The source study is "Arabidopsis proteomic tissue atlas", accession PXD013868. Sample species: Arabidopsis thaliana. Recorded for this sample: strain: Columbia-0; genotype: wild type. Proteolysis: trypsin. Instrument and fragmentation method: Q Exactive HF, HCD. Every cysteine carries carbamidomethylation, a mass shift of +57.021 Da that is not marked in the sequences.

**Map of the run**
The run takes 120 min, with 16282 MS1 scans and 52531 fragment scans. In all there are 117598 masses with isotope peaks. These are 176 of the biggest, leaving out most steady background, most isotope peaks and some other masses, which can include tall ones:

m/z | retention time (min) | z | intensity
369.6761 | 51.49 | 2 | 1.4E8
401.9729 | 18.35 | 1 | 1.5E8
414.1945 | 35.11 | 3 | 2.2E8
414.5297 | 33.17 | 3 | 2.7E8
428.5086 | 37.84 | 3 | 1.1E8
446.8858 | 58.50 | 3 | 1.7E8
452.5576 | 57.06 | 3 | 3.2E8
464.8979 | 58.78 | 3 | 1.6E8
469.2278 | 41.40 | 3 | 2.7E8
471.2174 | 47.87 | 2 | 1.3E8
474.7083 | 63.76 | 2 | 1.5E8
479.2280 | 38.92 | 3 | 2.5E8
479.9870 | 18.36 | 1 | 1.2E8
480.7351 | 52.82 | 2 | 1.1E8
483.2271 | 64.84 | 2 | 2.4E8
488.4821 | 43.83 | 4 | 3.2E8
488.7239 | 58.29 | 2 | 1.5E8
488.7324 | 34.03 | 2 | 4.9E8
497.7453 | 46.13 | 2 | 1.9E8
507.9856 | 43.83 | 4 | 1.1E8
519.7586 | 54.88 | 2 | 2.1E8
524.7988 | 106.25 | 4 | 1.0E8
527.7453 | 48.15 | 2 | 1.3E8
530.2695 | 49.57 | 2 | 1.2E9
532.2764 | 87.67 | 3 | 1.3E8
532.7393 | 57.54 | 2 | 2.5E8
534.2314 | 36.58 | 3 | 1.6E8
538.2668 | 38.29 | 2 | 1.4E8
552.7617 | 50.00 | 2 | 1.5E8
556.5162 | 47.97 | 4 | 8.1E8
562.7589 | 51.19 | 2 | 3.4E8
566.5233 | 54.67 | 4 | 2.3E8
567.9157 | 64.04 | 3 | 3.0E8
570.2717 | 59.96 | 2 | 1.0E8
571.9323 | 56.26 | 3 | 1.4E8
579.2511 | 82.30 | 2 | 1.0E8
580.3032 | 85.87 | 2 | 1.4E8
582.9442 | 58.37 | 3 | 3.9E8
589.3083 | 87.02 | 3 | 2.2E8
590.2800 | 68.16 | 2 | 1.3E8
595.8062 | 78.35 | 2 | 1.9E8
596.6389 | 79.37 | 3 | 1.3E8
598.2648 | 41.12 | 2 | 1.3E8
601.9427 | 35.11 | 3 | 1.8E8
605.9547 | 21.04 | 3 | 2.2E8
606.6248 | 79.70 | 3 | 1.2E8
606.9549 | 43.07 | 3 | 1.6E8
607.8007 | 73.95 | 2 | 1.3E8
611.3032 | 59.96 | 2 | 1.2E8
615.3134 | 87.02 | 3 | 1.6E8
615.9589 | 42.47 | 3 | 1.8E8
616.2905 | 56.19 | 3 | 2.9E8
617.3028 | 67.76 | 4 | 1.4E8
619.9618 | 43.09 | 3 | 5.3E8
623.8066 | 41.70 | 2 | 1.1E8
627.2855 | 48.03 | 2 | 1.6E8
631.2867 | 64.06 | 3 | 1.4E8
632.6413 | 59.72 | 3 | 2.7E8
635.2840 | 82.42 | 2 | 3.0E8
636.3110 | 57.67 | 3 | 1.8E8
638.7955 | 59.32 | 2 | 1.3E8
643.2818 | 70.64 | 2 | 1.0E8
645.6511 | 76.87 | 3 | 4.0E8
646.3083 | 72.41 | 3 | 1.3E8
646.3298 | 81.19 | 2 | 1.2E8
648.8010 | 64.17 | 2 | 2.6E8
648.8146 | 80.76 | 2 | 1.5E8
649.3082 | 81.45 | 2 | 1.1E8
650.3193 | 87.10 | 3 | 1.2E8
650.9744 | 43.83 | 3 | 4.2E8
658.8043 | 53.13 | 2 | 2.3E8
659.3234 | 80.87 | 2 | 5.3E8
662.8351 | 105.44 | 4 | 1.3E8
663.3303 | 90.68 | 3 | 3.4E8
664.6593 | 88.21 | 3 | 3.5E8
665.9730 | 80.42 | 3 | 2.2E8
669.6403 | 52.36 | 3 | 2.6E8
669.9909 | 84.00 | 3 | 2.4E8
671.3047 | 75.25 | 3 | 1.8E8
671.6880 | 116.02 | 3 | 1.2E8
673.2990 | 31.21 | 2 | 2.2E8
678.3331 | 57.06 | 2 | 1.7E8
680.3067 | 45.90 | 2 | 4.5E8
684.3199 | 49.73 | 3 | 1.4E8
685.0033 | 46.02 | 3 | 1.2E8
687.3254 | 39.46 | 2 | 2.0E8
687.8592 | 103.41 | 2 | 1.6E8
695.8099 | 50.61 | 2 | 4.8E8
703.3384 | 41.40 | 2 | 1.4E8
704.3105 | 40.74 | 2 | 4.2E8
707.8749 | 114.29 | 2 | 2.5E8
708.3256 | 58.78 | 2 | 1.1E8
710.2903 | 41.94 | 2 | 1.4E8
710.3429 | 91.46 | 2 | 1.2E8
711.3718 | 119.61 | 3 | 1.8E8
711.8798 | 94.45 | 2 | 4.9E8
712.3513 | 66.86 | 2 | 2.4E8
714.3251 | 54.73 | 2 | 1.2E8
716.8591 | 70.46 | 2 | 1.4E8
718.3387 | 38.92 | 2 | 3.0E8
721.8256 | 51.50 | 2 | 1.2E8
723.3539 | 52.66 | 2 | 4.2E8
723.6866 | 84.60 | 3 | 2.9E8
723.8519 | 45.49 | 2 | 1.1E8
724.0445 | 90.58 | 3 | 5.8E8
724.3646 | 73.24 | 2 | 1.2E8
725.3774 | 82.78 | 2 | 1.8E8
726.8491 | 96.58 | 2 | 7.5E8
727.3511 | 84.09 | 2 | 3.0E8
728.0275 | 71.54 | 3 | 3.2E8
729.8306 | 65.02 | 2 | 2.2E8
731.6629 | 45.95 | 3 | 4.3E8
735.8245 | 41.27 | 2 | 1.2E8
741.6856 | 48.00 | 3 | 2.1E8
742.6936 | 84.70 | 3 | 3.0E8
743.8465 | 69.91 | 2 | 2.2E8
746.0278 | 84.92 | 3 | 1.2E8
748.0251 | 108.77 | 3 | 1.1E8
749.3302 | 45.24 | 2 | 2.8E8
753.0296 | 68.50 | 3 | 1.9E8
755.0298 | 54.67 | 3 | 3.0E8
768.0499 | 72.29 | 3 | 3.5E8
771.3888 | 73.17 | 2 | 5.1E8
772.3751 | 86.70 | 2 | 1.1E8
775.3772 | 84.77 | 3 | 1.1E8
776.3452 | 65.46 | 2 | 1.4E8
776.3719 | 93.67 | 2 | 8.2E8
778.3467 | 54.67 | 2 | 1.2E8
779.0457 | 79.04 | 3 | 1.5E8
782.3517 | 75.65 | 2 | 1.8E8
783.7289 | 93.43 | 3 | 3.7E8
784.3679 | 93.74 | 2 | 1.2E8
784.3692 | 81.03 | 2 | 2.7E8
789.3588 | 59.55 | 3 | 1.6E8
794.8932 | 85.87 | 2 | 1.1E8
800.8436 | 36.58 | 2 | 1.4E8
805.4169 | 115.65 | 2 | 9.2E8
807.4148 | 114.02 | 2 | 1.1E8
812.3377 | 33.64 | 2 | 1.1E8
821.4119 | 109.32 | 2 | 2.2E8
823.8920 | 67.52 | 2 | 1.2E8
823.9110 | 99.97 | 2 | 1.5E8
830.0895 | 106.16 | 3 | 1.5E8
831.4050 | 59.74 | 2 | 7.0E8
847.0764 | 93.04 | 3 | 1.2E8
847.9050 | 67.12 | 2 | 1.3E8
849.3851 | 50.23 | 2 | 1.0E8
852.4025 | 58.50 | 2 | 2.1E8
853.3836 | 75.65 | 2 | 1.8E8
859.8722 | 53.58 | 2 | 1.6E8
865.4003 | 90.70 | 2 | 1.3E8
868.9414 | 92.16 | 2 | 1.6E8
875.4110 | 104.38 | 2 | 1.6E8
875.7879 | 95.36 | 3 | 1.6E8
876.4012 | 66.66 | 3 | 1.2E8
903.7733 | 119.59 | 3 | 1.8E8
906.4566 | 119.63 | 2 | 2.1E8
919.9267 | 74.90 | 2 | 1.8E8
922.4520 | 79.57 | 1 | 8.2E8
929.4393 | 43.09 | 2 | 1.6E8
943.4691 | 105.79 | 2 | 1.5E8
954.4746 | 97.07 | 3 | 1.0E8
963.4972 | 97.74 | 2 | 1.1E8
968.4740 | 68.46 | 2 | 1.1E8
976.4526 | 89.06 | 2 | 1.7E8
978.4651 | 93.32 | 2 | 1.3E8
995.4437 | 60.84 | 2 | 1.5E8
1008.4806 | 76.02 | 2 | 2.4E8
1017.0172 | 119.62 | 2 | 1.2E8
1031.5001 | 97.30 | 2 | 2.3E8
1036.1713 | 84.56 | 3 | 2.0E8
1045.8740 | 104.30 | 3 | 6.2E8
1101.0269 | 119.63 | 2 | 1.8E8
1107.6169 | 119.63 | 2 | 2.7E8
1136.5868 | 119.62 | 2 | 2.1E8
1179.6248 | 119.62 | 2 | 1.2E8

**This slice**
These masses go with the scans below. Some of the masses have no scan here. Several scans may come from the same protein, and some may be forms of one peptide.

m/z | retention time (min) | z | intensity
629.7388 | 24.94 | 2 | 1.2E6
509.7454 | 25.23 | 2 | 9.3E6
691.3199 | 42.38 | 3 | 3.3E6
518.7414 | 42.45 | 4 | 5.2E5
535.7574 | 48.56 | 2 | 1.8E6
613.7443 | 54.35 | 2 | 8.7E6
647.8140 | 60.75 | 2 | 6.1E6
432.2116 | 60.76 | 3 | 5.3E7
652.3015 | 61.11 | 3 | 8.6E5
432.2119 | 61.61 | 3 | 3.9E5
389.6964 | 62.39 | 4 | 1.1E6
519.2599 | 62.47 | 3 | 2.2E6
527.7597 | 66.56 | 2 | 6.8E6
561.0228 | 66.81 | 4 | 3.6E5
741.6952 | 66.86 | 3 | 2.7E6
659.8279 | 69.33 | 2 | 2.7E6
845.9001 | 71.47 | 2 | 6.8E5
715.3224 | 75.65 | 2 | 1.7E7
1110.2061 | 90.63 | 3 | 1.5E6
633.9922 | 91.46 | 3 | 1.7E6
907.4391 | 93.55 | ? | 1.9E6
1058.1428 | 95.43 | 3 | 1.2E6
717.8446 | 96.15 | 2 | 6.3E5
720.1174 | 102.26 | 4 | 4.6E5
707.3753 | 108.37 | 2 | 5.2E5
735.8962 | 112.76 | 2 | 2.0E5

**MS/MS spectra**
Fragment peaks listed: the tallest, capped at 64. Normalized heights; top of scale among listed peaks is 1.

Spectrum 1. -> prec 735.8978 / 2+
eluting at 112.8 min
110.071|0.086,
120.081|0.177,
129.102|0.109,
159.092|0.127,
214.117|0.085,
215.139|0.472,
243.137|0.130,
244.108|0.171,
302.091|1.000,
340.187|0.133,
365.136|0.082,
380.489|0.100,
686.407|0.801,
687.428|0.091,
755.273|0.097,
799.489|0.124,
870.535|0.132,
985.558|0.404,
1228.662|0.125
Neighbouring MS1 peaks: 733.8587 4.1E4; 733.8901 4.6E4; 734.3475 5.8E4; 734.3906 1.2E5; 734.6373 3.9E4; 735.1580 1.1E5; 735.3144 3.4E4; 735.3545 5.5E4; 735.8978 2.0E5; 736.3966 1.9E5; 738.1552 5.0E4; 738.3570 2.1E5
Peak assignments: {"686.407": "y6", "799.489": "y7 +I", "870.535": "y8 +A", "985.558": "y9 +D", "1228.662": "y11 +GW", "243.137": "b2 +EL", "129.102": "y1-H2O", "215.139": "a2", "244.108": "GW internal", "340.187": "IPE internal", "159.092": "immonium W"}
Match: ELGWDAIPELLSK
Posterior probability: 90%
Source protein: F-box protein At1g56610 (At1g56610, Q8GYP8)

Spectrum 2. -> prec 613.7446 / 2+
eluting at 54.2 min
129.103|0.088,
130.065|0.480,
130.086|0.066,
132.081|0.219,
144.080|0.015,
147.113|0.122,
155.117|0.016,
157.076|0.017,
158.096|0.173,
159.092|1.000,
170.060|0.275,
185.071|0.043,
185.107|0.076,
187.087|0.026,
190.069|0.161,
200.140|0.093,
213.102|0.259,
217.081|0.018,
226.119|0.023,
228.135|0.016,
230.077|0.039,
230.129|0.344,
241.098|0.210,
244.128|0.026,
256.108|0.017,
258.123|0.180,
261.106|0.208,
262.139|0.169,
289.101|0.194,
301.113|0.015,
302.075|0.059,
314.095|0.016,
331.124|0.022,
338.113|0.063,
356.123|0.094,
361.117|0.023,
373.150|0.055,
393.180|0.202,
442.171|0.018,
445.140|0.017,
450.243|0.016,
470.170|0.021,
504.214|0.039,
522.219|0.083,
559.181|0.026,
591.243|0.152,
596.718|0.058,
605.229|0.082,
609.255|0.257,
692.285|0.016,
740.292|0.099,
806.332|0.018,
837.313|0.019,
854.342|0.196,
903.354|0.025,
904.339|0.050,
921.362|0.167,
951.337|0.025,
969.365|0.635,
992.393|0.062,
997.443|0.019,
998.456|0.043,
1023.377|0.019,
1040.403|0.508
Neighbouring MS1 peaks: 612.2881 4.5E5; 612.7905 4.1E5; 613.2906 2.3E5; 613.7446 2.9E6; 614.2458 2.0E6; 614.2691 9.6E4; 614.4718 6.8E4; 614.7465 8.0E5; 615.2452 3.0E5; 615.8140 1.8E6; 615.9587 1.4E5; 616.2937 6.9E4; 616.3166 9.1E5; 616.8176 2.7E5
Peak assignments: {"147.113": "y1 +K", "262.139": "y2 +D", "393.180": "y3 +M", "522.219": "y4 +E", "609.255": "y5 +S", "740.292": "y6 +M", "854.342": "y7 +N", "969.365": "y8 +D", "1040.403": "y9 +A", "258.123": "b2 +WA", "373.150": "b3 +D", "129.103": "y1-H2O", "130.086": "y1-NH3", "244.128": "y2-H2O", "504.214": "y4-H2O", "591.243": "y5-H2O", "837.313": "y7-NH3", "1023.377": "y9-NH3", "470.170": "b4-NH3", "230.129": "a2", "605.229": "prec-NH3(2+)", "217.081": "SE internal", "230.077": "DN internal", "301.113": "ADN internal", "361.117": "DNM internal", "159.092": "immonium W"}
Match: WADNMSEMDK
Posterior probability: 99%
Source protein: COP9 signalosome complex subunit 7 (CSN7, Q94JU3)

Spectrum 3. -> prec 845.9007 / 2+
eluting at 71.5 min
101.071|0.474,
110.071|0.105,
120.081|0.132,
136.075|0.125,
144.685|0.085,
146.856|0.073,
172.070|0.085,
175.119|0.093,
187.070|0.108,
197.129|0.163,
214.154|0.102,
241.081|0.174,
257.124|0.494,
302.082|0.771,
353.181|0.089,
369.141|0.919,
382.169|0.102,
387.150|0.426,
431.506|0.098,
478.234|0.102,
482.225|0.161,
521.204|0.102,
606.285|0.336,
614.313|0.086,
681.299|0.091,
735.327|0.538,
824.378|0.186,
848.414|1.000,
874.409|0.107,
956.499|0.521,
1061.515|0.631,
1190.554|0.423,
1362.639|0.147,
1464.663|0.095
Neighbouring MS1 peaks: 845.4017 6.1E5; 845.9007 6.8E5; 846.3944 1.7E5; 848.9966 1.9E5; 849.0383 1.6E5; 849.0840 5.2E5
Peak assignments: {"175.119": "y1 +R", "478.234": "y4 +ESS", "606.285": "y5 +Q", "735.327": "y6 +E", "848.414": "y7 +L", "1061.515": "y9 +NV", "1190.554": "y10 +E", "387.150": "b3 +EEQ", "241.081": "b2-H2O", "369.141": "b3-H2O", "482.225": "b4-H2O", "824.378": "b7-H2O", "101.071": "immonium Q"}
Match: EEQLENVLEQESSR with an M+1 precursor
Posterior probability: 99%
Source protein: nucleoside-diphosphate kinase (AT9943_LOCUS22939, A0A7G2FMH0)

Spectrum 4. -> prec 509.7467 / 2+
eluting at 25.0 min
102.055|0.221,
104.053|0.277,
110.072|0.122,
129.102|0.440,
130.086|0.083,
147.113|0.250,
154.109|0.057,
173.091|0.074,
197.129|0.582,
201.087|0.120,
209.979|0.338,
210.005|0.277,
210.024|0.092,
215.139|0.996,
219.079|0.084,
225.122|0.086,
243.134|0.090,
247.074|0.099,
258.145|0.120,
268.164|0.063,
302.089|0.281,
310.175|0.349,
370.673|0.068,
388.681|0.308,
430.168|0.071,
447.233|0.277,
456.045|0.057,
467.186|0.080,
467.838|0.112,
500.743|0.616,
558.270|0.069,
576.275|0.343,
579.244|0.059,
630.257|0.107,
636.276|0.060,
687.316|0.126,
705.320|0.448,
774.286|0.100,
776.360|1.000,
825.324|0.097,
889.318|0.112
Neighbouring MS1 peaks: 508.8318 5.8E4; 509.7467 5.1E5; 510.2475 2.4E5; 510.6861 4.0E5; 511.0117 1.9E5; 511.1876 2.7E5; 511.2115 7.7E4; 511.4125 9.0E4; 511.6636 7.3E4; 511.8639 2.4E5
Peak assignments: {"147.113": "y1 +K", "310.175": "y2 +Y", "447.233": "y3 +H", "576.275": "y4 +E", "705.320": "y5 +E", "776.360": "y6 +A", "388.681": "y6(2+)", "243.134": "b2 +EL", "129.102": "y1-H2O", "130.086": "y1-NH3", "558.270": "y4-H2O", "687.316": "y5-H2O", "225.122": "b2-H2O", "102.055": "a1", "215.139": "a2", "500.743": "prec-H2O(2+)", "173.091": "AE-CO internal", "201.087": "AE internal", "467.186": "AEEH internal", "110.072": "immonium H"}
Match: ELAEEHYK
Posterior probability: 99%
Source protein: nucleoside-diphosphate kinase (AT9943_LOCUS22939, A0A7G2FMH0)

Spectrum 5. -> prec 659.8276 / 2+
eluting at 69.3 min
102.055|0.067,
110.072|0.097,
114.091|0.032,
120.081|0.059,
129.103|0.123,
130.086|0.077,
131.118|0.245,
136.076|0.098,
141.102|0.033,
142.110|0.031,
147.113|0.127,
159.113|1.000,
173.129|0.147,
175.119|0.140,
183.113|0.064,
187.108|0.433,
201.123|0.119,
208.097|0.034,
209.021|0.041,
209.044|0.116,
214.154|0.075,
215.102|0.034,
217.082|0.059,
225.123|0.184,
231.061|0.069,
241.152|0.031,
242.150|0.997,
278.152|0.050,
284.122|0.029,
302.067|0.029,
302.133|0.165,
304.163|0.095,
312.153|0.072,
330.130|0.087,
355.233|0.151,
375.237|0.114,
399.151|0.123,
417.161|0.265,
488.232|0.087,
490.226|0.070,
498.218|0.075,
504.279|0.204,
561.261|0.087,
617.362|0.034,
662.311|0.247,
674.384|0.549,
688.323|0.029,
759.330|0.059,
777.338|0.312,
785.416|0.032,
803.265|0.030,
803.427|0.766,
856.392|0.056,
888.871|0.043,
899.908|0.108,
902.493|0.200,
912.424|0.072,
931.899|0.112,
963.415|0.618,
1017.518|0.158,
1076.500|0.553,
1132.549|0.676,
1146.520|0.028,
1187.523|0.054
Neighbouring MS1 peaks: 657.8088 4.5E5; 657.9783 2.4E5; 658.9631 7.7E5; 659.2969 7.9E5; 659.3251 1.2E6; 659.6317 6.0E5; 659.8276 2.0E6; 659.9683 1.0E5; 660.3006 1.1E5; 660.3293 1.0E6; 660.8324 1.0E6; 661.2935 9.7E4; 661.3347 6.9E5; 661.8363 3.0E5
Peak assignments: {"175.119": "y1 +R", "375.237": "y3 +SL", "504.279": "y4 +E", "617.362": "y5 +I", "674.384": "y6 +G", "803.427": "y7 +E", "902.493": "y8 +V", "1017.518": "y9 +D", "1132.549": "y10 +D", "187.108": "b2 +SV", "302.133": "b3 +D", "417.161": "b4 +D", "785.416": "y7-H2O", "284.122": "b3-H2O", "399.151": "b4-H2O", "498.218": "b5-H2O", "159.113": "a2", "173.129": "SL-CO internal", "183.113": "SL-H2O internal", "201.123": "SL internal", "215.102": "VD internal", "217.082": "ES internal", "231.061": "DD internal", "330.130": "VDD internal", "102.055": "immonium E"}
Match: SVDDVEGIESLR
Posterior probability: 99%
Source protein: Poly [ADP-ribose] polymerase 1 (PARP1, Q9ZP54)

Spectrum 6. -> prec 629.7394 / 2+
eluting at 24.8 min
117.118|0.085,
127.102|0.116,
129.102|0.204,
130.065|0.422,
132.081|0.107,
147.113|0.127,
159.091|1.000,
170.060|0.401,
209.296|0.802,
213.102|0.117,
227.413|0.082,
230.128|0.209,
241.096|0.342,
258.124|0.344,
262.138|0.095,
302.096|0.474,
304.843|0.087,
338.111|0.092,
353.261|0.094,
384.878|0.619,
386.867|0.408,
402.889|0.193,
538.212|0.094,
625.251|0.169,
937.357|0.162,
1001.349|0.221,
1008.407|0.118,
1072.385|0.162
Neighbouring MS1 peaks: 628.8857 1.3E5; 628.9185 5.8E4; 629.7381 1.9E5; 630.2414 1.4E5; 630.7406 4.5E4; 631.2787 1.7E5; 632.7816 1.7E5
Against scan 2, the neutral mass is about 31.99 Da heavier. Shared peaks include that scan's b2, y1 and y2. Shifted by that mass: scan 2's y8 to 1001.349, y9 to 1072.385.
Peak assignments: {"147.113": "y1 +K", "262.138": "y2 +D", "538.212": "y4 +EM[+15.9949]", "625.251": "y5 +S", "1001.349": "y8 +DNM[+15.9949]", "1072.385": "y9 +A", "258.124": "b2 +WA", "129.102": "y1-H2O", "937.357": "y8-CH4SO", "230.128": "a2", "159.091": "immonium W"}
Match: WADNM[+15.9949]SEM[+15.9949]DK
Posterior probability: 99%
Source protein: COP9 signalosome complex subunit 7 (CSN7, Q94JU3)

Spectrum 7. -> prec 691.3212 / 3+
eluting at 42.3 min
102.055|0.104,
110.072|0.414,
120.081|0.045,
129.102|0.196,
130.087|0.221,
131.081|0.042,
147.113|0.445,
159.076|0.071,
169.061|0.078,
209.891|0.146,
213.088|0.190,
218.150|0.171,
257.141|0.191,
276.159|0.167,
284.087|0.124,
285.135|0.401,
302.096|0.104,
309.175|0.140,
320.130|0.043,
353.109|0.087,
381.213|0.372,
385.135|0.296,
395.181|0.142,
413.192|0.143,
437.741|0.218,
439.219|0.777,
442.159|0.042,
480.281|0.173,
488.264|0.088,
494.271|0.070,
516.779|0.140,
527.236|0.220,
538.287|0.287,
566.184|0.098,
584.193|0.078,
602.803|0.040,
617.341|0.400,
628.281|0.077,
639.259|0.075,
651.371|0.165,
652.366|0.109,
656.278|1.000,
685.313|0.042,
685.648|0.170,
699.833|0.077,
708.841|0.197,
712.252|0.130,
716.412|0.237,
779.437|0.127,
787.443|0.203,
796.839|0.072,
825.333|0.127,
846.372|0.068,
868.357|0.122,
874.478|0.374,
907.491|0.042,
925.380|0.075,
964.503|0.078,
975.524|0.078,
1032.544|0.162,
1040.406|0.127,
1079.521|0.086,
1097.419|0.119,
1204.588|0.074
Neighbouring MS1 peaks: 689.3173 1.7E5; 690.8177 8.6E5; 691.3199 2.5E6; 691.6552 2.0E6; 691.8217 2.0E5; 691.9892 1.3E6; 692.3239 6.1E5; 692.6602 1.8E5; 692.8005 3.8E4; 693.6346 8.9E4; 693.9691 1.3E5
Peak assignments: {"147.113": "y1 +K", "218.150": "y2 +A", "381.213": "y3 +Y", "480.281": "y4 +V", "617.341": "y5 +H", "309.175": "y5(2+)", "716.412": "y6 +V", "787.443": "y7 +A", "874.478": "y8 +S", "437.741": "y8(2+)", "975.524": "y9 +T", "488.264": "y9(2+)", "1032.544": "y10 +G", "516.779": "y10(2+)", "1204.588": "y12 +GD", "602.803": "y12(2+)", "708.841": "y14(2+) +PD", "285.135": "b2 +HF", "413.192": "b3 +Q", "527.236": "b4 +N", "656.278": "b5 +E", "868.357": "b7 +PD", "925.380": "b8 +G", "1040.406": "b9 +D", "1097.419": "b10 +G", "796.839": "b15(2+)", "846.372": "b16(2+) +V", "129.102": "y1-H2O", "130.087": "y1-NH3", "699.833": "y14-H2O(2+)", "395.181": "b3-H2O", "320.130": "b5-NH3(2+)", "257.141": "a2", "628.281": "a5", "685.313": "prec-H2O(3+)", "685.648": "prec-NH3(3+)", "131.081": "GT-CO internal", "159.076": "GT internal", "213.088": "PD internal", "385.135": "PDGD internal", "442.159": "PDGDG internal", "102.055": "immonium E", "110.072": "immonium H", "120.081": "immonium F"}
Match: HFQNEPDGDGTSAVHVYAK
Posterior probability: 99%
Source protein: RAN GTPase-activating protein 1 (RANGAP1, Q9LE82)

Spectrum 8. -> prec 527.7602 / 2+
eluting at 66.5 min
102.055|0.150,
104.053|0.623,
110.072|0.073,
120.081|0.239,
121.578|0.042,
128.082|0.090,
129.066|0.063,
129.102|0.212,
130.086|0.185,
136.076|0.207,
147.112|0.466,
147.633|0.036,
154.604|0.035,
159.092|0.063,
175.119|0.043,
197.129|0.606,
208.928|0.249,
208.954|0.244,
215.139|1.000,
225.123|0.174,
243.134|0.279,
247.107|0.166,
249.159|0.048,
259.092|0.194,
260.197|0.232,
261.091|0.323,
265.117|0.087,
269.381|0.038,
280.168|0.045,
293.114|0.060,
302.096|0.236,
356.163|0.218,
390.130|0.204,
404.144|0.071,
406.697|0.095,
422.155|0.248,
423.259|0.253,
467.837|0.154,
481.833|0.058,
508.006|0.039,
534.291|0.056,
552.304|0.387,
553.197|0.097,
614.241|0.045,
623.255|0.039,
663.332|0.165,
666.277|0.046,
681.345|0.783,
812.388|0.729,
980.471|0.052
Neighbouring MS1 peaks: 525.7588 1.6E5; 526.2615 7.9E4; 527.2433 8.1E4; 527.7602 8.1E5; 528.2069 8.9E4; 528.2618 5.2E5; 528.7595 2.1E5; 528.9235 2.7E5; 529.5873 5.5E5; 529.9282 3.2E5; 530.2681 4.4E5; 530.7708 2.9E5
Peak assignments: {"147.112": "y1 +K", "260.197": "y2 +I", "423.259": "y3 +Y", "552.304": "y4 +E", "681.345": "y5 +E", "812.388": "y6 +M", "406.697": "y6(2+)", "243.134": "b2 +EL", "129.102": "y1-H2O", "130.086": "y1-NH3", "534.291": "y4-H2O", "663.332": "y5-H2O", "225.123": "b2-H2O", "356.163": "b3-H2O", "614.241": "b5-H2O", "102.055": "a1", "215.139": "a2", "259.092": "EE internal", "261.091": "ME internal", "265.117": "EY-CO internal", "293.114": "EY internal", "390.130": "MEE internal", "404.144": "EEY-H2O internal", "422.155": "EEY internal", "553.197": "MEEY internal", "104.053": "immonium M", "136.076": "immonium Y"}
Match: ELMEEYIK
Posterior probability: 99%
Source protein: Homoarginine-6-hydroxylase 2-ODD-C23.1 (2ODDC23.1, Q84MB6) (or a close relative)

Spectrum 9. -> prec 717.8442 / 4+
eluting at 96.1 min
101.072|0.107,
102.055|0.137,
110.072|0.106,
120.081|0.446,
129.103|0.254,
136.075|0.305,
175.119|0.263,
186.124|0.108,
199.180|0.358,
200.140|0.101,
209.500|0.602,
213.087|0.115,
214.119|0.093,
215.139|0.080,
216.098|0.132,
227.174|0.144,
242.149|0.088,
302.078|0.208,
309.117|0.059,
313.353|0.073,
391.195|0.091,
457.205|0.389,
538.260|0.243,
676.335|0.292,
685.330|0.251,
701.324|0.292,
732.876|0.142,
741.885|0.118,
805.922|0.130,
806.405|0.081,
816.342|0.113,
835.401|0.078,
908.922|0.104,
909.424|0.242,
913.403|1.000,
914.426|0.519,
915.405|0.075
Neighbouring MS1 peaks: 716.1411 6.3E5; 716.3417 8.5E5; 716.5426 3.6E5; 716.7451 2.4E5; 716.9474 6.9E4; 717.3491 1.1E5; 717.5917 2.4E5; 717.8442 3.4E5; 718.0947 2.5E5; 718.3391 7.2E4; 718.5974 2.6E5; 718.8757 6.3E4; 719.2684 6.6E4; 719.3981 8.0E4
Peak assignments: {"175.119": "y1 +R", "391.195": "y3 +TD", "538.260": "y4 +F", "701.324": "y5 +Y", "816.342": "y6 +D", "913.403": "y7 +P", "457.205": "y7(2+)", "685.330": "y23(4+)", "741.885": "b13(2+)", "805.922": "b14(2+) +Q", "676.335": "b12-H2O(2+)", "732.876": "b13-H2O(2+)", "102.055": "a1", "186.124": "KG internal", "199.180": "LL-CO internal", "213.087": "PD internal", "215.139": "LT internal", "216.098": "NT internal", "227.174": "LL internal", "242.149": "LQ internal", "101.072": "immonium Q", "110.072": "immonium H", "120.081": "immonium F", "136.075": "immonium Y"}
Match: EKGNTM[+15.9949]IDHLLTLQESQPDYFTDR with an M+1 precursor
Posterior probability: 85%
Alternative assignments: other, probability 15%
Source protein: Cytochrome P450, family 81, subfamily D, polypeptide 8 (CYP81D8, Q9SZT7)

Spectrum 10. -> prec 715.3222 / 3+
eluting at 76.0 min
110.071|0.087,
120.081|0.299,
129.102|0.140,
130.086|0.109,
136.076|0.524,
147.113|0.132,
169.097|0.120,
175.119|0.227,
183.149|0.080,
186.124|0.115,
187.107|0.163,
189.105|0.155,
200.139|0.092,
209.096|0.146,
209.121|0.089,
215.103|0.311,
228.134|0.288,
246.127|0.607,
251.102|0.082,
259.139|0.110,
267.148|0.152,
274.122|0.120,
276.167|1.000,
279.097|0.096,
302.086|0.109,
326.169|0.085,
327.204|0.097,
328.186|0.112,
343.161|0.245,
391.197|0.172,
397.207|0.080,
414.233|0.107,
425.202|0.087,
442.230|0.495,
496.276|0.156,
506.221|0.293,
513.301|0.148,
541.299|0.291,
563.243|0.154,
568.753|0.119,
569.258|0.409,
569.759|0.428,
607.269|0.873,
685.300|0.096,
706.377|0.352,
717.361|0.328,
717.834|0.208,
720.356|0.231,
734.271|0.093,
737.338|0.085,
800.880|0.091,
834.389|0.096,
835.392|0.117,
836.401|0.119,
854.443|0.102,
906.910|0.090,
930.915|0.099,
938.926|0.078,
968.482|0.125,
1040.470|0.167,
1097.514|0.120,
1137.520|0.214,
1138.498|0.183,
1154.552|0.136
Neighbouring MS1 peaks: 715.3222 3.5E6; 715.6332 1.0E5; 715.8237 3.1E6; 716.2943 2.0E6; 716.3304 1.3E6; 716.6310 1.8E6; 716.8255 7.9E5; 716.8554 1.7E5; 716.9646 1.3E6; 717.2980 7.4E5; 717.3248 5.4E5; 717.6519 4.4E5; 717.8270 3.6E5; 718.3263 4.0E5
Peak assignments: no ion series assigned
Match: no confident match

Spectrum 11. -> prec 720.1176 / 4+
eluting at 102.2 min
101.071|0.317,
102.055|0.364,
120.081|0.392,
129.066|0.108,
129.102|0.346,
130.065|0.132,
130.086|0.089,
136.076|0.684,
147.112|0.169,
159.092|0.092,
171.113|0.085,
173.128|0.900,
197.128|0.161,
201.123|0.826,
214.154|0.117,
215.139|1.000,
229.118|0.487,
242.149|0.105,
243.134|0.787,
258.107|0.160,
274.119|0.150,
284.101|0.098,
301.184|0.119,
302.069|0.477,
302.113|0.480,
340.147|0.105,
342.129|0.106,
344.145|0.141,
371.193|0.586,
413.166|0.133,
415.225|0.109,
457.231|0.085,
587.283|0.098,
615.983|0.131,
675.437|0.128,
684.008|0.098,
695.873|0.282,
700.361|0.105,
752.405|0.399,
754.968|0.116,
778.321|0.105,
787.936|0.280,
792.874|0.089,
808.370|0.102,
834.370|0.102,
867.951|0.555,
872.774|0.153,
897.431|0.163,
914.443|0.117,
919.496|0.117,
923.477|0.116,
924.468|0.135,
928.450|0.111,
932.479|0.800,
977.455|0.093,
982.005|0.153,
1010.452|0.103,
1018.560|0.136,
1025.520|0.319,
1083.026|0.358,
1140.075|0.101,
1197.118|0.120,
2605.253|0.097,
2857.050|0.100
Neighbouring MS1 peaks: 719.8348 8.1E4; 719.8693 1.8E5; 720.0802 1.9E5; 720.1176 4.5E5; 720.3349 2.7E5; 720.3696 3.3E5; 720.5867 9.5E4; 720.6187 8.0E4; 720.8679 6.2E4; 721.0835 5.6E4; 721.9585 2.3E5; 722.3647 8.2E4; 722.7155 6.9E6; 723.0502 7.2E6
Peak assignments: {"147.112": "y1 +K", "675.437": "y6", "919.496": "y8 +ED", "1018.560": "y9 +V", "695.873": "y12(2+) +DEK", "752.405": "y13(2+) +L", "787.936": "y14(2+) +A", "867.951": "y15(2+) +C", "932.479": "y16(2+) +E", "982.005": "y17(2+) +V", "1025.520": "y18(2+) +S", "684.008": "y18(3+)", "1083.026": "y19(2+) +D", "243.134": "b2 +LE", "371.193": "b3 +Q", "914.443": "b8", "129.102": "y1-H2O", "130.086": "y1-NH3", "923.477": "y16-H2O(2+)", "897.431": "b8-NH3", "215.139": "a2", "173.128": "VT-CO internal", "201.123": "VT internal", "214.154": "QL-CO internal", "229.118": "LD internal", "242.149": "QL internal", "258.107": "EQ internal", "344.145": "DLD internal", "457.231": "LDLD internal", "101.071": "immonium Q", "102.055": "immonium E"}
Match: LEQLDLDSVECALDEKVEDKVTSLK with an M+1 precursor
Posterior probability: 99%
Source protein: Histone acetyltransferase of the MYST family 1 (HAM1, Q9FLF7)

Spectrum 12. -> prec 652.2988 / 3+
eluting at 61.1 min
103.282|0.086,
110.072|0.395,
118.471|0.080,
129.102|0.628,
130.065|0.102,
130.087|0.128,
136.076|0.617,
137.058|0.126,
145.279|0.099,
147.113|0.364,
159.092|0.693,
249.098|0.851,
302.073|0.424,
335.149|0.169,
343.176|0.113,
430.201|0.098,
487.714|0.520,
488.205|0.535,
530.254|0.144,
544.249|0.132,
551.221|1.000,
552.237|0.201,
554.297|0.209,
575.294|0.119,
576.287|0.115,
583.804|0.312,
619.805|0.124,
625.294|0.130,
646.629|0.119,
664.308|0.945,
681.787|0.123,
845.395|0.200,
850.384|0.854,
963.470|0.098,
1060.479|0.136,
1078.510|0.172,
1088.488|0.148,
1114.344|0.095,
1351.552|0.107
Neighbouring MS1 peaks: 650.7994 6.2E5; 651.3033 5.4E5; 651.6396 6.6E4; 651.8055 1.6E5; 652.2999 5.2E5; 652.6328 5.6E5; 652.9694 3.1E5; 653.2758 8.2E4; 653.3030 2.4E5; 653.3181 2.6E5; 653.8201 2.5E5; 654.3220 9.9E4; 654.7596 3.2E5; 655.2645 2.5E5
Peak assignments: {"335.149": "y2 +CR", "551.221": "y4 +SE", "664.308": "y5 +L", "850.384": "y6 +W", "963.470": "y7 +L", "1078.510": "y8 +D", "681.787": "y10(2+) +HM[+15.9949]", "845.395": "y13(2+) +IVD", "1060.479": "y8-H2O", "249.098": "b2-NH3", "575.294": "b5-H2O", "576.287": "b5-NH3", "430.201": "b7-H2O(2+)", "487.714": "b8-H2O(2+)", "488.205": "b8-NH3(2+)", "1088.488": "b9-NH3", "544.249": "b9-H2O(2+)", "646.629": "prec-NH3(3+)", "110.072": "immonium H", "159.092": "immonium W"}
Match: QHIVDHM[+15.9949]DLWLSECR
Posterior probability: 99%
Source protein: hypothetical protein (AT9943_LOCUS17657, A0A7G2F3V5)

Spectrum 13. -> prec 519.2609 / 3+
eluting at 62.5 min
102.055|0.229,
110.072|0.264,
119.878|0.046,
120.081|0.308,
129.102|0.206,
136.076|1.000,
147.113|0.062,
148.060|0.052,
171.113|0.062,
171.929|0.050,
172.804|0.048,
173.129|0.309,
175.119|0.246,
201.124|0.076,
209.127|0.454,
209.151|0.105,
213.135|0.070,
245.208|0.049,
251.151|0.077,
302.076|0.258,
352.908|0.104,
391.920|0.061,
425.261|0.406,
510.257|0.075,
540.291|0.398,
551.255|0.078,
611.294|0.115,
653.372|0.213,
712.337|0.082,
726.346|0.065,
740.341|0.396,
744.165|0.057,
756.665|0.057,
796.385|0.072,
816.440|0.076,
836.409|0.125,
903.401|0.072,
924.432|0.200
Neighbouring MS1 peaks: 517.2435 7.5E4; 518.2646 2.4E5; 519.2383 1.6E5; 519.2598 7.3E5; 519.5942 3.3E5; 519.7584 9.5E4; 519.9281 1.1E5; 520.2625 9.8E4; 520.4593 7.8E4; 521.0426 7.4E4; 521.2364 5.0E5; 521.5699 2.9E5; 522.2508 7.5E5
Peak assignments: {"175.119": "y1 +R", "425.261": "y3 +HL", "213.135": "y3(2+)", "540.291": "y4 +D", "653.372": "y5 +L", "816.440": "y6 +Y", "611.294": "b4", "740.341": "b5 +E", "903.401": "b6 +Y", "251.151": "HL internal", "102.055": "immonium E", "110.072": "immonium H", "136.076": "immonium Y"}
Match: QRYYEYLDHLR
Posterior probability: 99%
Source protein: hypothetical protein (AT9943_LOCUS17657, A0A7G2F3V5)

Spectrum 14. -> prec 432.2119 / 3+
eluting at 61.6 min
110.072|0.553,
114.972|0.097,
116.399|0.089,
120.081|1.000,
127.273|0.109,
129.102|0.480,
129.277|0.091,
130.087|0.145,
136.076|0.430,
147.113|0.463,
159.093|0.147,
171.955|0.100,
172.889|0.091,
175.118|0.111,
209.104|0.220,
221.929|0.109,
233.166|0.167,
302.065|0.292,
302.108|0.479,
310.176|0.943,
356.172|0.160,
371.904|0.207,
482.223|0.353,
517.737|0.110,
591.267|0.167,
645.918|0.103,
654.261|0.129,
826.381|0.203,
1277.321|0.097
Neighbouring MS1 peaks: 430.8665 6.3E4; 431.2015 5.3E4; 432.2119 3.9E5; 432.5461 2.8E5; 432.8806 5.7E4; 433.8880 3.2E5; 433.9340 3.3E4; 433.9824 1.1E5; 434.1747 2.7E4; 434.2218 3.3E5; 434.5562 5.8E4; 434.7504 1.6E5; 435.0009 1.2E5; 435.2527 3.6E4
Peak assignments: {"147.113": "y1 +K", "310.176": "y2 +Y", "482.223": "y4 +GD", "826.381": "y7 +GTW", "517.737": "y9(2+) +AH", "591.267": "y10(2+) +F", "129.102": "y1-H2O", "130.087": "y1-NH3", "233.166": "a2", "209.104": "AH internal", "356.172": "FAH internal", "110.072": "immonium H", "120.081": "immonium F", "136.076": "immonium Y", "159.093": "immonium W"}
Match: LFAHGTWGDYK
Posterior probability: 99%
Source protein: COP9 signalosome complex subunit 7 (CSN7, Q94JU3)

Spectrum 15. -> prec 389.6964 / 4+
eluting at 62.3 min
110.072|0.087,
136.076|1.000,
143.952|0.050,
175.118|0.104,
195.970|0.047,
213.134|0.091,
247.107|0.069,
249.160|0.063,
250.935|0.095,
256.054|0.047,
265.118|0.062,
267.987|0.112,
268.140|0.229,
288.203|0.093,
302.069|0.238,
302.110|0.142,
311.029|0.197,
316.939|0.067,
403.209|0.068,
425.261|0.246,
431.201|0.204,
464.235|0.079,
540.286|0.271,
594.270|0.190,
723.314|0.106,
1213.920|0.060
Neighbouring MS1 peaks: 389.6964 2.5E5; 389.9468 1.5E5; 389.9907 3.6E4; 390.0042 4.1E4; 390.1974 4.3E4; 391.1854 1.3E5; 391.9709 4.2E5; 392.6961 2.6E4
Same neutral mass as scan 13, in a different charge state and at about the same time. The peaks in common include that scan's y1, y3, y3(2+) and y4.
Peak assignments: {"175.118": "y1 +R", "288.203": "y2 +L", "425.261": "y3 +H", "213.134": "y3(2+)", "540.286": "y4 +D", "464.235": "y7-H2O(2+)", "268.140": "b2-NH3", "431.201": "b3-NH3", "594.270": "b4-NH3", "110.072": "immonium H", "136.076": "immonium Y"}
Match: QRYYEYLDHLR
Posterior probability: 90%
Source protein: hypothetical protein (AT9943_LOCUS17657, A0A7G2F3V5)

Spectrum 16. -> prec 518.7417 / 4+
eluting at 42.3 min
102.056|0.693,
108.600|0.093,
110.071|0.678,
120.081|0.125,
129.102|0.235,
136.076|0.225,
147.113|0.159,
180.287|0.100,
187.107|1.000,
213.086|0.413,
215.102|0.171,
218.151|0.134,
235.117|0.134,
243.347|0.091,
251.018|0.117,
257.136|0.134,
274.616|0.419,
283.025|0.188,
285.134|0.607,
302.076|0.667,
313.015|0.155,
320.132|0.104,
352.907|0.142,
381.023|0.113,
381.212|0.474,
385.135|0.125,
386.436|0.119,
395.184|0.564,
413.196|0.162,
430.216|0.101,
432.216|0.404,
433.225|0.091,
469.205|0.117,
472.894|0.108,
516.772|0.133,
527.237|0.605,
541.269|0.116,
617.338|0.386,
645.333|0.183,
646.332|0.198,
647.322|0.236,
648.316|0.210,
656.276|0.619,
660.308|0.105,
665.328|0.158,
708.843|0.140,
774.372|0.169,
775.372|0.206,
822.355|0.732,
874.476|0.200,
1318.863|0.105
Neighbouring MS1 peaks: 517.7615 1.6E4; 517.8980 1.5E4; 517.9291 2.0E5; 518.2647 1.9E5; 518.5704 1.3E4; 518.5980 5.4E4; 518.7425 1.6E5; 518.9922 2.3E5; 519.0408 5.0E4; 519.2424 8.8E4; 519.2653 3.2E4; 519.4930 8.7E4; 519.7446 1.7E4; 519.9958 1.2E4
The same neutral mass as scan 7, in a different charge state and at about the same time. The peaks in common include that scan's b5, y1, y2, y3, y5, y8, y10(2+) and y14(2+).
Peak assignments: {"147.113": "y1 +K", "218.151": "y2 +A", "381.212": "y3 +Y", "617.338": "y5 +HV", "874.476": "y8 +SAV", "516.772": "y10(2+) +GT", "660.308": "y13(2+) +DGD", "708.843": "y14(2+) +P", "472.894": "y14(3+)", "285.134": "b2 +HF", "413.196": "b3 +Q", "527.237": "b4 +N", "656.276": "b5 +E", "129.102": "y1-H2O", "395.184": "b3-H2O", "320.132": "b5-NH3(2+)", "257.136": "a2", "213.086": "PD internal", "385.135": "PDGD internal", "469.205": "QNEP internal", "102.056": "immonium E", "110.071": "immonium H", "120.081": "immonium F", "136.076": "immonium Y"}
Match: HFQNEPDGDGTSAVHVYAK
Posterior probability: 99%
Source protein: RAN GTPase-activating protein 1 (RANGAP1, Q9LE82)
Another precursor seems to contribute: HPVETTLENVQER (3+, m/z 517.93): b2 235.117, y3 432.216, y5 645.333, b6 665.328, y6 774.372

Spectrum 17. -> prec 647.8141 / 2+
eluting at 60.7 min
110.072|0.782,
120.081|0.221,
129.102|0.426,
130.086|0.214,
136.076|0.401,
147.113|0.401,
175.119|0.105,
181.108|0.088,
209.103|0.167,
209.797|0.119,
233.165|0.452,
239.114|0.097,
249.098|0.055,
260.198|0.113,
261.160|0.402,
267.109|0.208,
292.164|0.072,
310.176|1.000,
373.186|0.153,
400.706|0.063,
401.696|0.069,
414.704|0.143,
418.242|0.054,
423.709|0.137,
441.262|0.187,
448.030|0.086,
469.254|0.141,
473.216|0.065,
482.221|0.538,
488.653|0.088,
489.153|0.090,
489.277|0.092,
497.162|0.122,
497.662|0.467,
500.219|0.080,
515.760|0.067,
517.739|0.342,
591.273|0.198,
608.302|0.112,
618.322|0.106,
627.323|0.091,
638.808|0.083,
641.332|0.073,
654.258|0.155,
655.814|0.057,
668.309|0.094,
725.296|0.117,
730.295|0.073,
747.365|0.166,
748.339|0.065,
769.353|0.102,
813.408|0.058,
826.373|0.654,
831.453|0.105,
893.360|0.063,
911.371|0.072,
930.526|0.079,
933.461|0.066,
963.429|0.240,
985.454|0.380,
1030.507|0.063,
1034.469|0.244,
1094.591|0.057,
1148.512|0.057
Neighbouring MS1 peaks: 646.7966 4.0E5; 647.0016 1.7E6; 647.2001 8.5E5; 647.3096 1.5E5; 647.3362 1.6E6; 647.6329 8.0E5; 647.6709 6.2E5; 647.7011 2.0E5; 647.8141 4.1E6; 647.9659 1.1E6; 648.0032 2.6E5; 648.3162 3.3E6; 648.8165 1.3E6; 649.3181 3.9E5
Same neutral mass as scan 14, in a different charge state. The peaks in common include that scan's y1, y2, y4, y7, y9(2+) and y10(2+).
Peak assignments: {"147.113": "y1 +K", "310.176": "y2 +Y", "482.221": "y4 +GD", "668.309": "y5 +W", "769.353": "y6 +T", "826.373": "y7 +G", "963.429": "y8 +H", "1034.469": "y9 +A", "517.739": "y9(2+)", "591.273": "y10(2+) +F", "261.160": "b2 +LF", "469.254": "b4 +AH", "627.323": "b6 +GT", "813.408": "b7 +W", "985.454": "b9 +GD", "1148.512": "b10 +Y", "129.102": "y1-H2O", "130.086": "y1-NH3", "292.164": "y2-H2O", "473.216": "y8-H2O(2+)", "233.165": "a2", "441.262": "a4", "638.808": "prec-H2O(2+)", "181.108": "AH-CO internal", "209.103": "AH internal", "110.072": "immonium H", "120.081": "immonium F", "136.076": "immonium Y"}
Match: LFAHGTWGDYK
Posterior probability: 99%
Source protein: COP9 signalosome complex subunit 7 (CSN7, Q94JU3)
Another precursor seems to contribute: THCYVSYPSVEEAAATR (3+, m/z 647.63): y1 175.119, b2 239.114, y4 418.242, y5 489.277, y6 618.322, y7 747.365, b7 911.371, y9 933.461

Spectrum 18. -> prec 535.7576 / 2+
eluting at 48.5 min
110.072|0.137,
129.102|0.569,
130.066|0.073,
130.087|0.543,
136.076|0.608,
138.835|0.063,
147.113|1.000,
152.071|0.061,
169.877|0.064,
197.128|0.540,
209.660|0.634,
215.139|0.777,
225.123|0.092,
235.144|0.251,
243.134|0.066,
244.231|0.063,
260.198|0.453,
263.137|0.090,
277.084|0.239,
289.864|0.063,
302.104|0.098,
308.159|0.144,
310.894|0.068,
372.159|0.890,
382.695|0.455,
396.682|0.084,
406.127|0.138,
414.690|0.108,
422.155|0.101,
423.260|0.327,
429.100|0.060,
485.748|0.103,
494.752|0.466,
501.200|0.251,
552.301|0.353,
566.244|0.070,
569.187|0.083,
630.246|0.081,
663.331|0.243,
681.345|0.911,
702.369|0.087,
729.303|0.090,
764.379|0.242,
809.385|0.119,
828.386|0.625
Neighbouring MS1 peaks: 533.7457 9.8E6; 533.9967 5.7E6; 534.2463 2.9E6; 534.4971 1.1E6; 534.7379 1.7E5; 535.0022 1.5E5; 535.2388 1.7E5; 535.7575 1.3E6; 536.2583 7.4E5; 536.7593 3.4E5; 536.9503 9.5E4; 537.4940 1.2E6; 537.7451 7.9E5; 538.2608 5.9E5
Relative to scan 8, this peptide measures about 15.99 Da heavier. Shared peaks include scan 8's b2, y1, y2, y3, y4 and y5. Moved by the same mass, divided by the ion's charge: scan 8's y6 to 828.386, y6(2+) to 414.690.
Peak assignments: {"147.113": "y1 +K", "260.198": "y2 +I", "423.260": "y3 +Y", "552.301": "y4 +E", "681.345": "y5 +E", "828.386": "y6 +M[+15.9949]", "414.690": "y6(2+)", "243.134": "b2 +EL", "129.102": "y1-H2O", "130.087": "y1-NH3", "663.331": "y5-H2O", "764.379": "y6-CH4SO", "382.695": "y6-CH4SO(2+)", "225.123": "b2-H2O", "372.159": "b3-H2O", "501.200": "b4-H2O", "630.246": "b5-H2O", "215.139": "a2", "277.084": "M[+15.9949]E internal", "406.127": "M[+15.9949]EE internal", "422.155": "EEY internal", "569.187": "M[+15.9949]EEY internal", "136.076": "immonium Y"}
Match: ELM[+15.9949]EEYIK
Posterior probability: 99%
Source protein: Homoarginine-6-hydroxylase 2-ODD-C23.1 (2ODDC23.1, Q84MB6) (or a close relative)

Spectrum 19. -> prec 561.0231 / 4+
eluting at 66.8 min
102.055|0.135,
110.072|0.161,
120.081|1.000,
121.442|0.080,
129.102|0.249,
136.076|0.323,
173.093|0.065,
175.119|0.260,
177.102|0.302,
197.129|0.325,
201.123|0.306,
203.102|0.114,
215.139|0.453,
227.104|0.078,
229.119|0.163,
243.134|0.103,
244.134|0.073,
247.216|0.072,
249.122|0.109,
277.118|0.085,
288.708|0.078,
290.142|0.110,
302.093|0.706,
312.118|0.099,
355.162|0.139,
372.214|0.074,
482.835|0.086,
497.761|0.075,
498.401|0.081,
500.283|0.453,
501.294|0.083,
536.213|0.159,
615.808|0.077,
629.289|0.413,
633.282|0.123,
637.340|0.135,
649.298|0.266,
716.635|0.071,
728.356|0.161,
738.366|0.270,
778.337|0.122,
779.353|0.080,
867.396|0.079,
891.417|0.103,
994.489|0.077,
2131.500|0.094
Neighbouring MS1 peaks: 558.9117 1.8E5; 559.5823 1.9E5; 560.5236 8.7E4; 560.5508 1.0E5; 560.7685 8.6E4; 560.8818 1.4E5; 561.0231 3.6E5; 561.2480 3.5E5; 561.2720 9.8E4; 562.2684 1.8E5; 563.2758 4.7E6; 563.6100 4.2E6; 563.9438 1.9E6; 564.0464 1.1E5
Peak assignments: {"175.119": "y1 +R", "290.142": "y2 +D", "500.283": "y4 +PL", "637.340": "y5 +H", "994.489": "y8 +EEV", "497.761": "y8(2+)", "629.289": "b5", "728.356": "b6 +V", "120.081": "b2-H2O(2+)", "102.055": "immonium E", "110.072": "immonium H"}
Match: KQENEVVDM[+15.9949]GVEEVHPLDR with an M+2 precursor
Posterior probability: 90%
Source protein: nucleoside-diphosphate kinase (AT9943_LOCUS22939, A0A7G2FMH0)

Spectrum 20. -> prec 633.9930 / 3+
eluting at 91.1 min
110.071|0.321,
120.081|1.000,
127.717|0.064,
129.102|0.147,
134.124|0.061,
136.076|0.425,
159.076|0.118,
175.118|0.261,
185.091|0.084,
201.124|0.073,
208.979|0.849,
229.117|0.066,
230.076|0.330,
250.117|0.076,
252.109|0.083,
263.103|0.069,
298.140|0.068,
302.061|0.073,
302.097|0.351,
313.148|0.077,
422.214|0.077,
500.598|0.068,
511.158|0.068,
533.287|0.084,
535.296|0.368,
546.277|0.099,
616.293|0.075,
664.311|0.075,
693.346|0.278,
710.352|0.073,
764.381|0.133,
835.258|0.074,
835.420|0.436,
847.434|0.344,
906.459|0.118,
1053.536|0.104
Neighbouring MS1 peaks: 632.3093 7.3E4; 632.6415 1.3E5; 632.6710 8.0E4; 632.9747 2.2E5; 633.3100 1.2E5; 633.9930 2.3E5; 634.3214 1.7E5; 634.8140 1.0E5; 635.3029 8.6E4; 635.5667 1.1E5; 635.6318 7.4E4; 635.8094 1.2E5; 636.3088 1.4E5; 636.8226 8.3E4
Peak assignments: {"175.118": "y1 +R", "546.277": "y4 +SFH", "693.346": "y5 +F", "764.381": "y6 +A", "835.420": "y7 +A", "906.459": "y8 +A", "252.109": "b2 +HN", "422.214": "b4 +IG", "535.296": "b5 +L", "847.434": "b8 +PSQ", "185.091": "PS internal", "313.148": "PSQ internal", "110.071": "immonium H", "120.081": "immonium F"}
Match: HNIGLPSQFAAAFSFHR
Posterior probability: 99%
Source protein: Peptidase A1 domain-containing protein (C24_LOCUS274, A0A5S9SDS5)

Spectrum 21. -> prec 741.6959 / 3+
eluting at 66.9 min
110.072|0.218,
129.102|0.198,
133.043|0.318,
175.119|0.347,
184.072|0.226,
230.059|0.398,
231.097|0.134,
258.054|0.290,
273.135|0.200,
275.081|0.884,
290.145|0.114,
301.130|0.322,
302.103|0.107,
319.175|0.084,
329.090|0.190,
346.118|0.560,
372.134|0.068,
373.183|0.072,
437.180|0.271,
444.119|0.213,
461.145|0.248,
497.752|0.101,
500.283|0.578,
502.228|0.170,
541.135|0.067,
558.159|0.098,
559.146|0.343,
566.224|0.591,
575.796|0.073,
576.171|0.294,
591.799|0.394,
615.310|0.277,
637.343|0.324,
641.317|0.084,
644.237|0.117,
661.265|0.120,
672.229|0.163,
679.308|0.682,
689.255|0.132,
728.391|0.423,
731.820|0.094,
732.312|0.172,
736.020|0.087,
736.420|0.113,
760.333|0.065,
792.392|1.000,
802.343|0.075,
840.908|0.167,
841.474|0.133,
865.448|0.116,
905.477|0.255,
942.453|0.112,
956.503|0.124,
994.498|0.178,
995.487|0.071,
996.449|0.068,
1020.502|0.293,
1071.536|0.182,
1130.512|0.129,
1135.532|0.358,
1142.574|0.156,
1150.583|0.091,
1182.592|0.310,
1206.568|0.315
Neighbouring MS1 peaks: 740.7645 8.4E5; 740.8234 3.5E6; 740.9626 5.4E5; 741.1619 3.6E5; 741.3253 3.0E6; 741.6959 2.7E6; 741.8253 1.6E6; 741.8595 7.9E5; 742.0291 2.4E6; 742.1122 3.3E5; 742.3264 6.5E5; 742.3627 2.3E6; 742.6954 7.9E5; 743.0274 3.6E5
Peak assignments: {"175.119": "y1 +R", "290.145": "y2 +D", "500.283": "y4 +PL", "637.343": "y5 +H", "319.175": "y5(2+)", "865.448": "y7 +EV", "994.498": "y8 +E", "497.752": "y8(2+)", "1150.583": "y10 +GV", "575.796": "y10(2+)", "641.317": "y11(2+) +M", "942.453": "b8", "1130.512": "b10 +MG", "736.020": "prec-NH3(3+)", "110.072": "immonium H"}
Match: KQENEVVDMGVEEVHPLDR
Posterior probability: 99%
Source protein: nucleoside-diphosphate kinase (AT9943_LOCUS22939, A0A7G2FMH0)
Another precursor seems to contribute: CNADDILLEM[+15.9949]DR (2+, m/z 740.82): b2 275.081, b3 346.118, y3 437.180, b4 461.145, y4 566.224, b5 576.171, y5 679.308, b6 689.255, y6 792.392, b7 802.343, y7 905.477, y8 1020.502, y9 1135.532, y10 1206.568

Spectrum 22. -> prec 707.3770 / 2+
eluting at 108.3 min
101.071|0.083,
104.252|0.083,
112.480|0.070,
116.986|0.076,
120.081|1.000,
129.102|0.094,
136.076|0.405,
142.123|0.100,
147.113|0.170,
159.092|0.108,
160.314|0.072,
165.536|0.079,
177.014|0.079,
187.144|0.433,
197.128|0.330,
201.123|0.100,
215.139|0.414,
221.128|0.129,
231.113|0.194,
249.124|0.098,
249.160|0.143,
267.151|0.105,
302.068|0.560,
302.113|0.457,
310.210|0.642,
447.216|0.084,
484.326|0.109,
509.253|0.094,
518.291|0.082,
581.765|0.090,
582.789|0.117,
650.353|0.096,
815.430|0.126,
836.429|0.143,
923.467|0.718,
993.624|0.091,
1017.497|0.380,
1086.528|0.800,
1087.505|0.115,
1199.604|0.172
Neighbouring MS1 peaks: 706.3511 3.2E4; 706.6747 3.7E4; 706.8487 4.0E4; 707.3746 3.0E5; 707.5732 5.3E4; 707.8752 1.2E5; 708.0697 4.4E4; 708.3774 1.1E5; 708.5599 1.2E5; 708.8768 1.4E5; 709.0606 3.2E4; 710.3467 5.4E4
Peak assignments: {"147.113": "y1 +K", "650.353": "y5", "836.429": "y6 +W", "923.467": "y7 +S", "1086.528": "y8 +Y", "1199.604": "y9 +I", "215.139": "b2 +LT", "129.102": "y1-H2O", "518.291": "y4-NH3", "197.128": "b2-H2O", "310.210": "b3-H2O", "187.144": "a2", "302.113": "WD internal", "101.071": "immonium Q", "120.081": "immonium F", "136.076": "immonium Y", "159.092": "immonium W"}
Match: LTIYSWDQFLK
Posterior probability: 99%
Source protein: Long chain acyl-CoA synthetase 3 (LACS3, Q9C7W4)

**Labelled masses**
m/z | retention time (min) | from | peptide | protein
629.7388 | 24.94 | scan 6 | WADNM[+15.9949]SEM[+15.9949]DK | CSN7
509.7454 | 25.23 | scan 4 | ELAEEHYK | nucleoside-diphosphate kinase (A0A7G2FMH0)
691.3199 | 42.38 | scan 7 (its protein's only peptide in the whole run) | HFQNEPDGDGTSAVHVYAK | RANGAP1 (rests on one peptide)
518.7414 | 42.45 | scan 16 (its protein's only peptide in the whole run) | HFQNEPDGDGTSAVHVYAK | RANGAP1 (rests on one peptide)
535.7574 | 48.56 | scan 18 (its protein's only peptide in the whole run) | ELM[+15.9949]EEYIK | 2ODDC23.1 (or a close relative) (rests on one peptide)
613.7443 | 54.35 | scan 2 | WADNMSEMDK | CSN7
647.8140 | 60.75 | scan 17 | LFAHGTWGDYK | CSN7
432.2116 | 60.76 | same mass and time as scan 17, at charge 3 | LFAHGTWGDYK | CSN7
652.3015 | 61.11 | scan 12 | QHIVDHM[+15.9949]DLWLSECR | hypothetical protein (A0A7G2F3V5)
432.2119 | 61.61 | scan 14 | LFAHGTWGDYK | CSN7
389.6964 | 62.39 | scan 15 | QRYYEYLDHLR | hypothetical protein (A0A7G2F3V5)
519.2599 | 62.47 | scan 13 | QRYYEYLDHLR | hypothetical protein (A0A7G2F3V5)
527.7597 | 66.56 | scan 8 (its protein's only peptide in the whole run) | ELMEEYIK | 2ODDC23.1 (or a close relative) (rests on one peptide)
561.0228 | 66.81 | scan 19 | KQENEVVDM[+15.9949]GVEEVHPLDR with an M+2 precursor | nucleoside-diphosphate kinase (A0A7G2FMH0)
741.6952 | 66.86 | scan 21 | KQENEVVDMGVEEVHPLDR | nucleoside-diphosphate kinase (A0A7G2FMH0)
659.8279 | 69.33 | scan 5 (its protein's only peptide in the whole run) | SVDDVEGIESLR | PARP1 (rests on one peptide)
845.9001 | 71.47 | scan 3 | EEQLENVLEQESSR with an M+1 precursor | nucleoside-diphosphate kinase (A0A7G2FMH0)
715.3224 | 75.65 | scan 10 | unknown | -
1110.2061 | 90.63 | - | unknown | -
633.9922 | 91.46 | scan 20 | HNIGLPSQFAAAFSFHR | Peptidase A1 domain-containing protein (A0A5S9SDS5)
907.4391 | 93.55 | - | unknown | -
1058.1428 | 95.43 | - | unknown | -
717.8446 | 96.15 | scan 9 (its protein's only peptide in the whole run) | EKGNTM[+15.9949]IDHLLTLQESQPDYFTDR with an M+1 precursor | CYP81D8 (rests on one peptide)
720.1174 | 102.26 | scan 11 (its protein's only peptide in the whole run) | LEQLDLDSVECALDEKVEDKVTSLK with an M+1 precursor | HAM1 (rests on one peptide)
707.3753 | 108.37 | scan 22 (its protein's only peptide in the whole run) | LTIYSWDQFLK | LACS3 (rests on one peptide)
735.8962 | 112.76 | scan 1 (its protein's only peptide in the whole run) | ELGWDAIPELLSK | At1g56610 (rests on one peptide)

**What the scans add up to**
- Scans 2, 6, 14 and 17: 2 peptides of COP9 signalosome complex subunit 7 (CSN7, Q94JU3). These scans cover residues 68-78 and 194-203 of its 260 residues.
- Scans 3, 4, 19 and 21: 3 peptides of nucleoside-diphosphate kinase (AT9943_LOCUS22939, A0A7G2FMH0). These scans cover residues 817-835, 881-894 and 1066-1073 of its 1172 residues.
- Scans 12, 13 and 15: 2 peptides of hypothetical protein (AT9943_LOCUS17657, A0A7G2F3V5). These scans cover residues 527-537 and 927-941 of its 948 residues.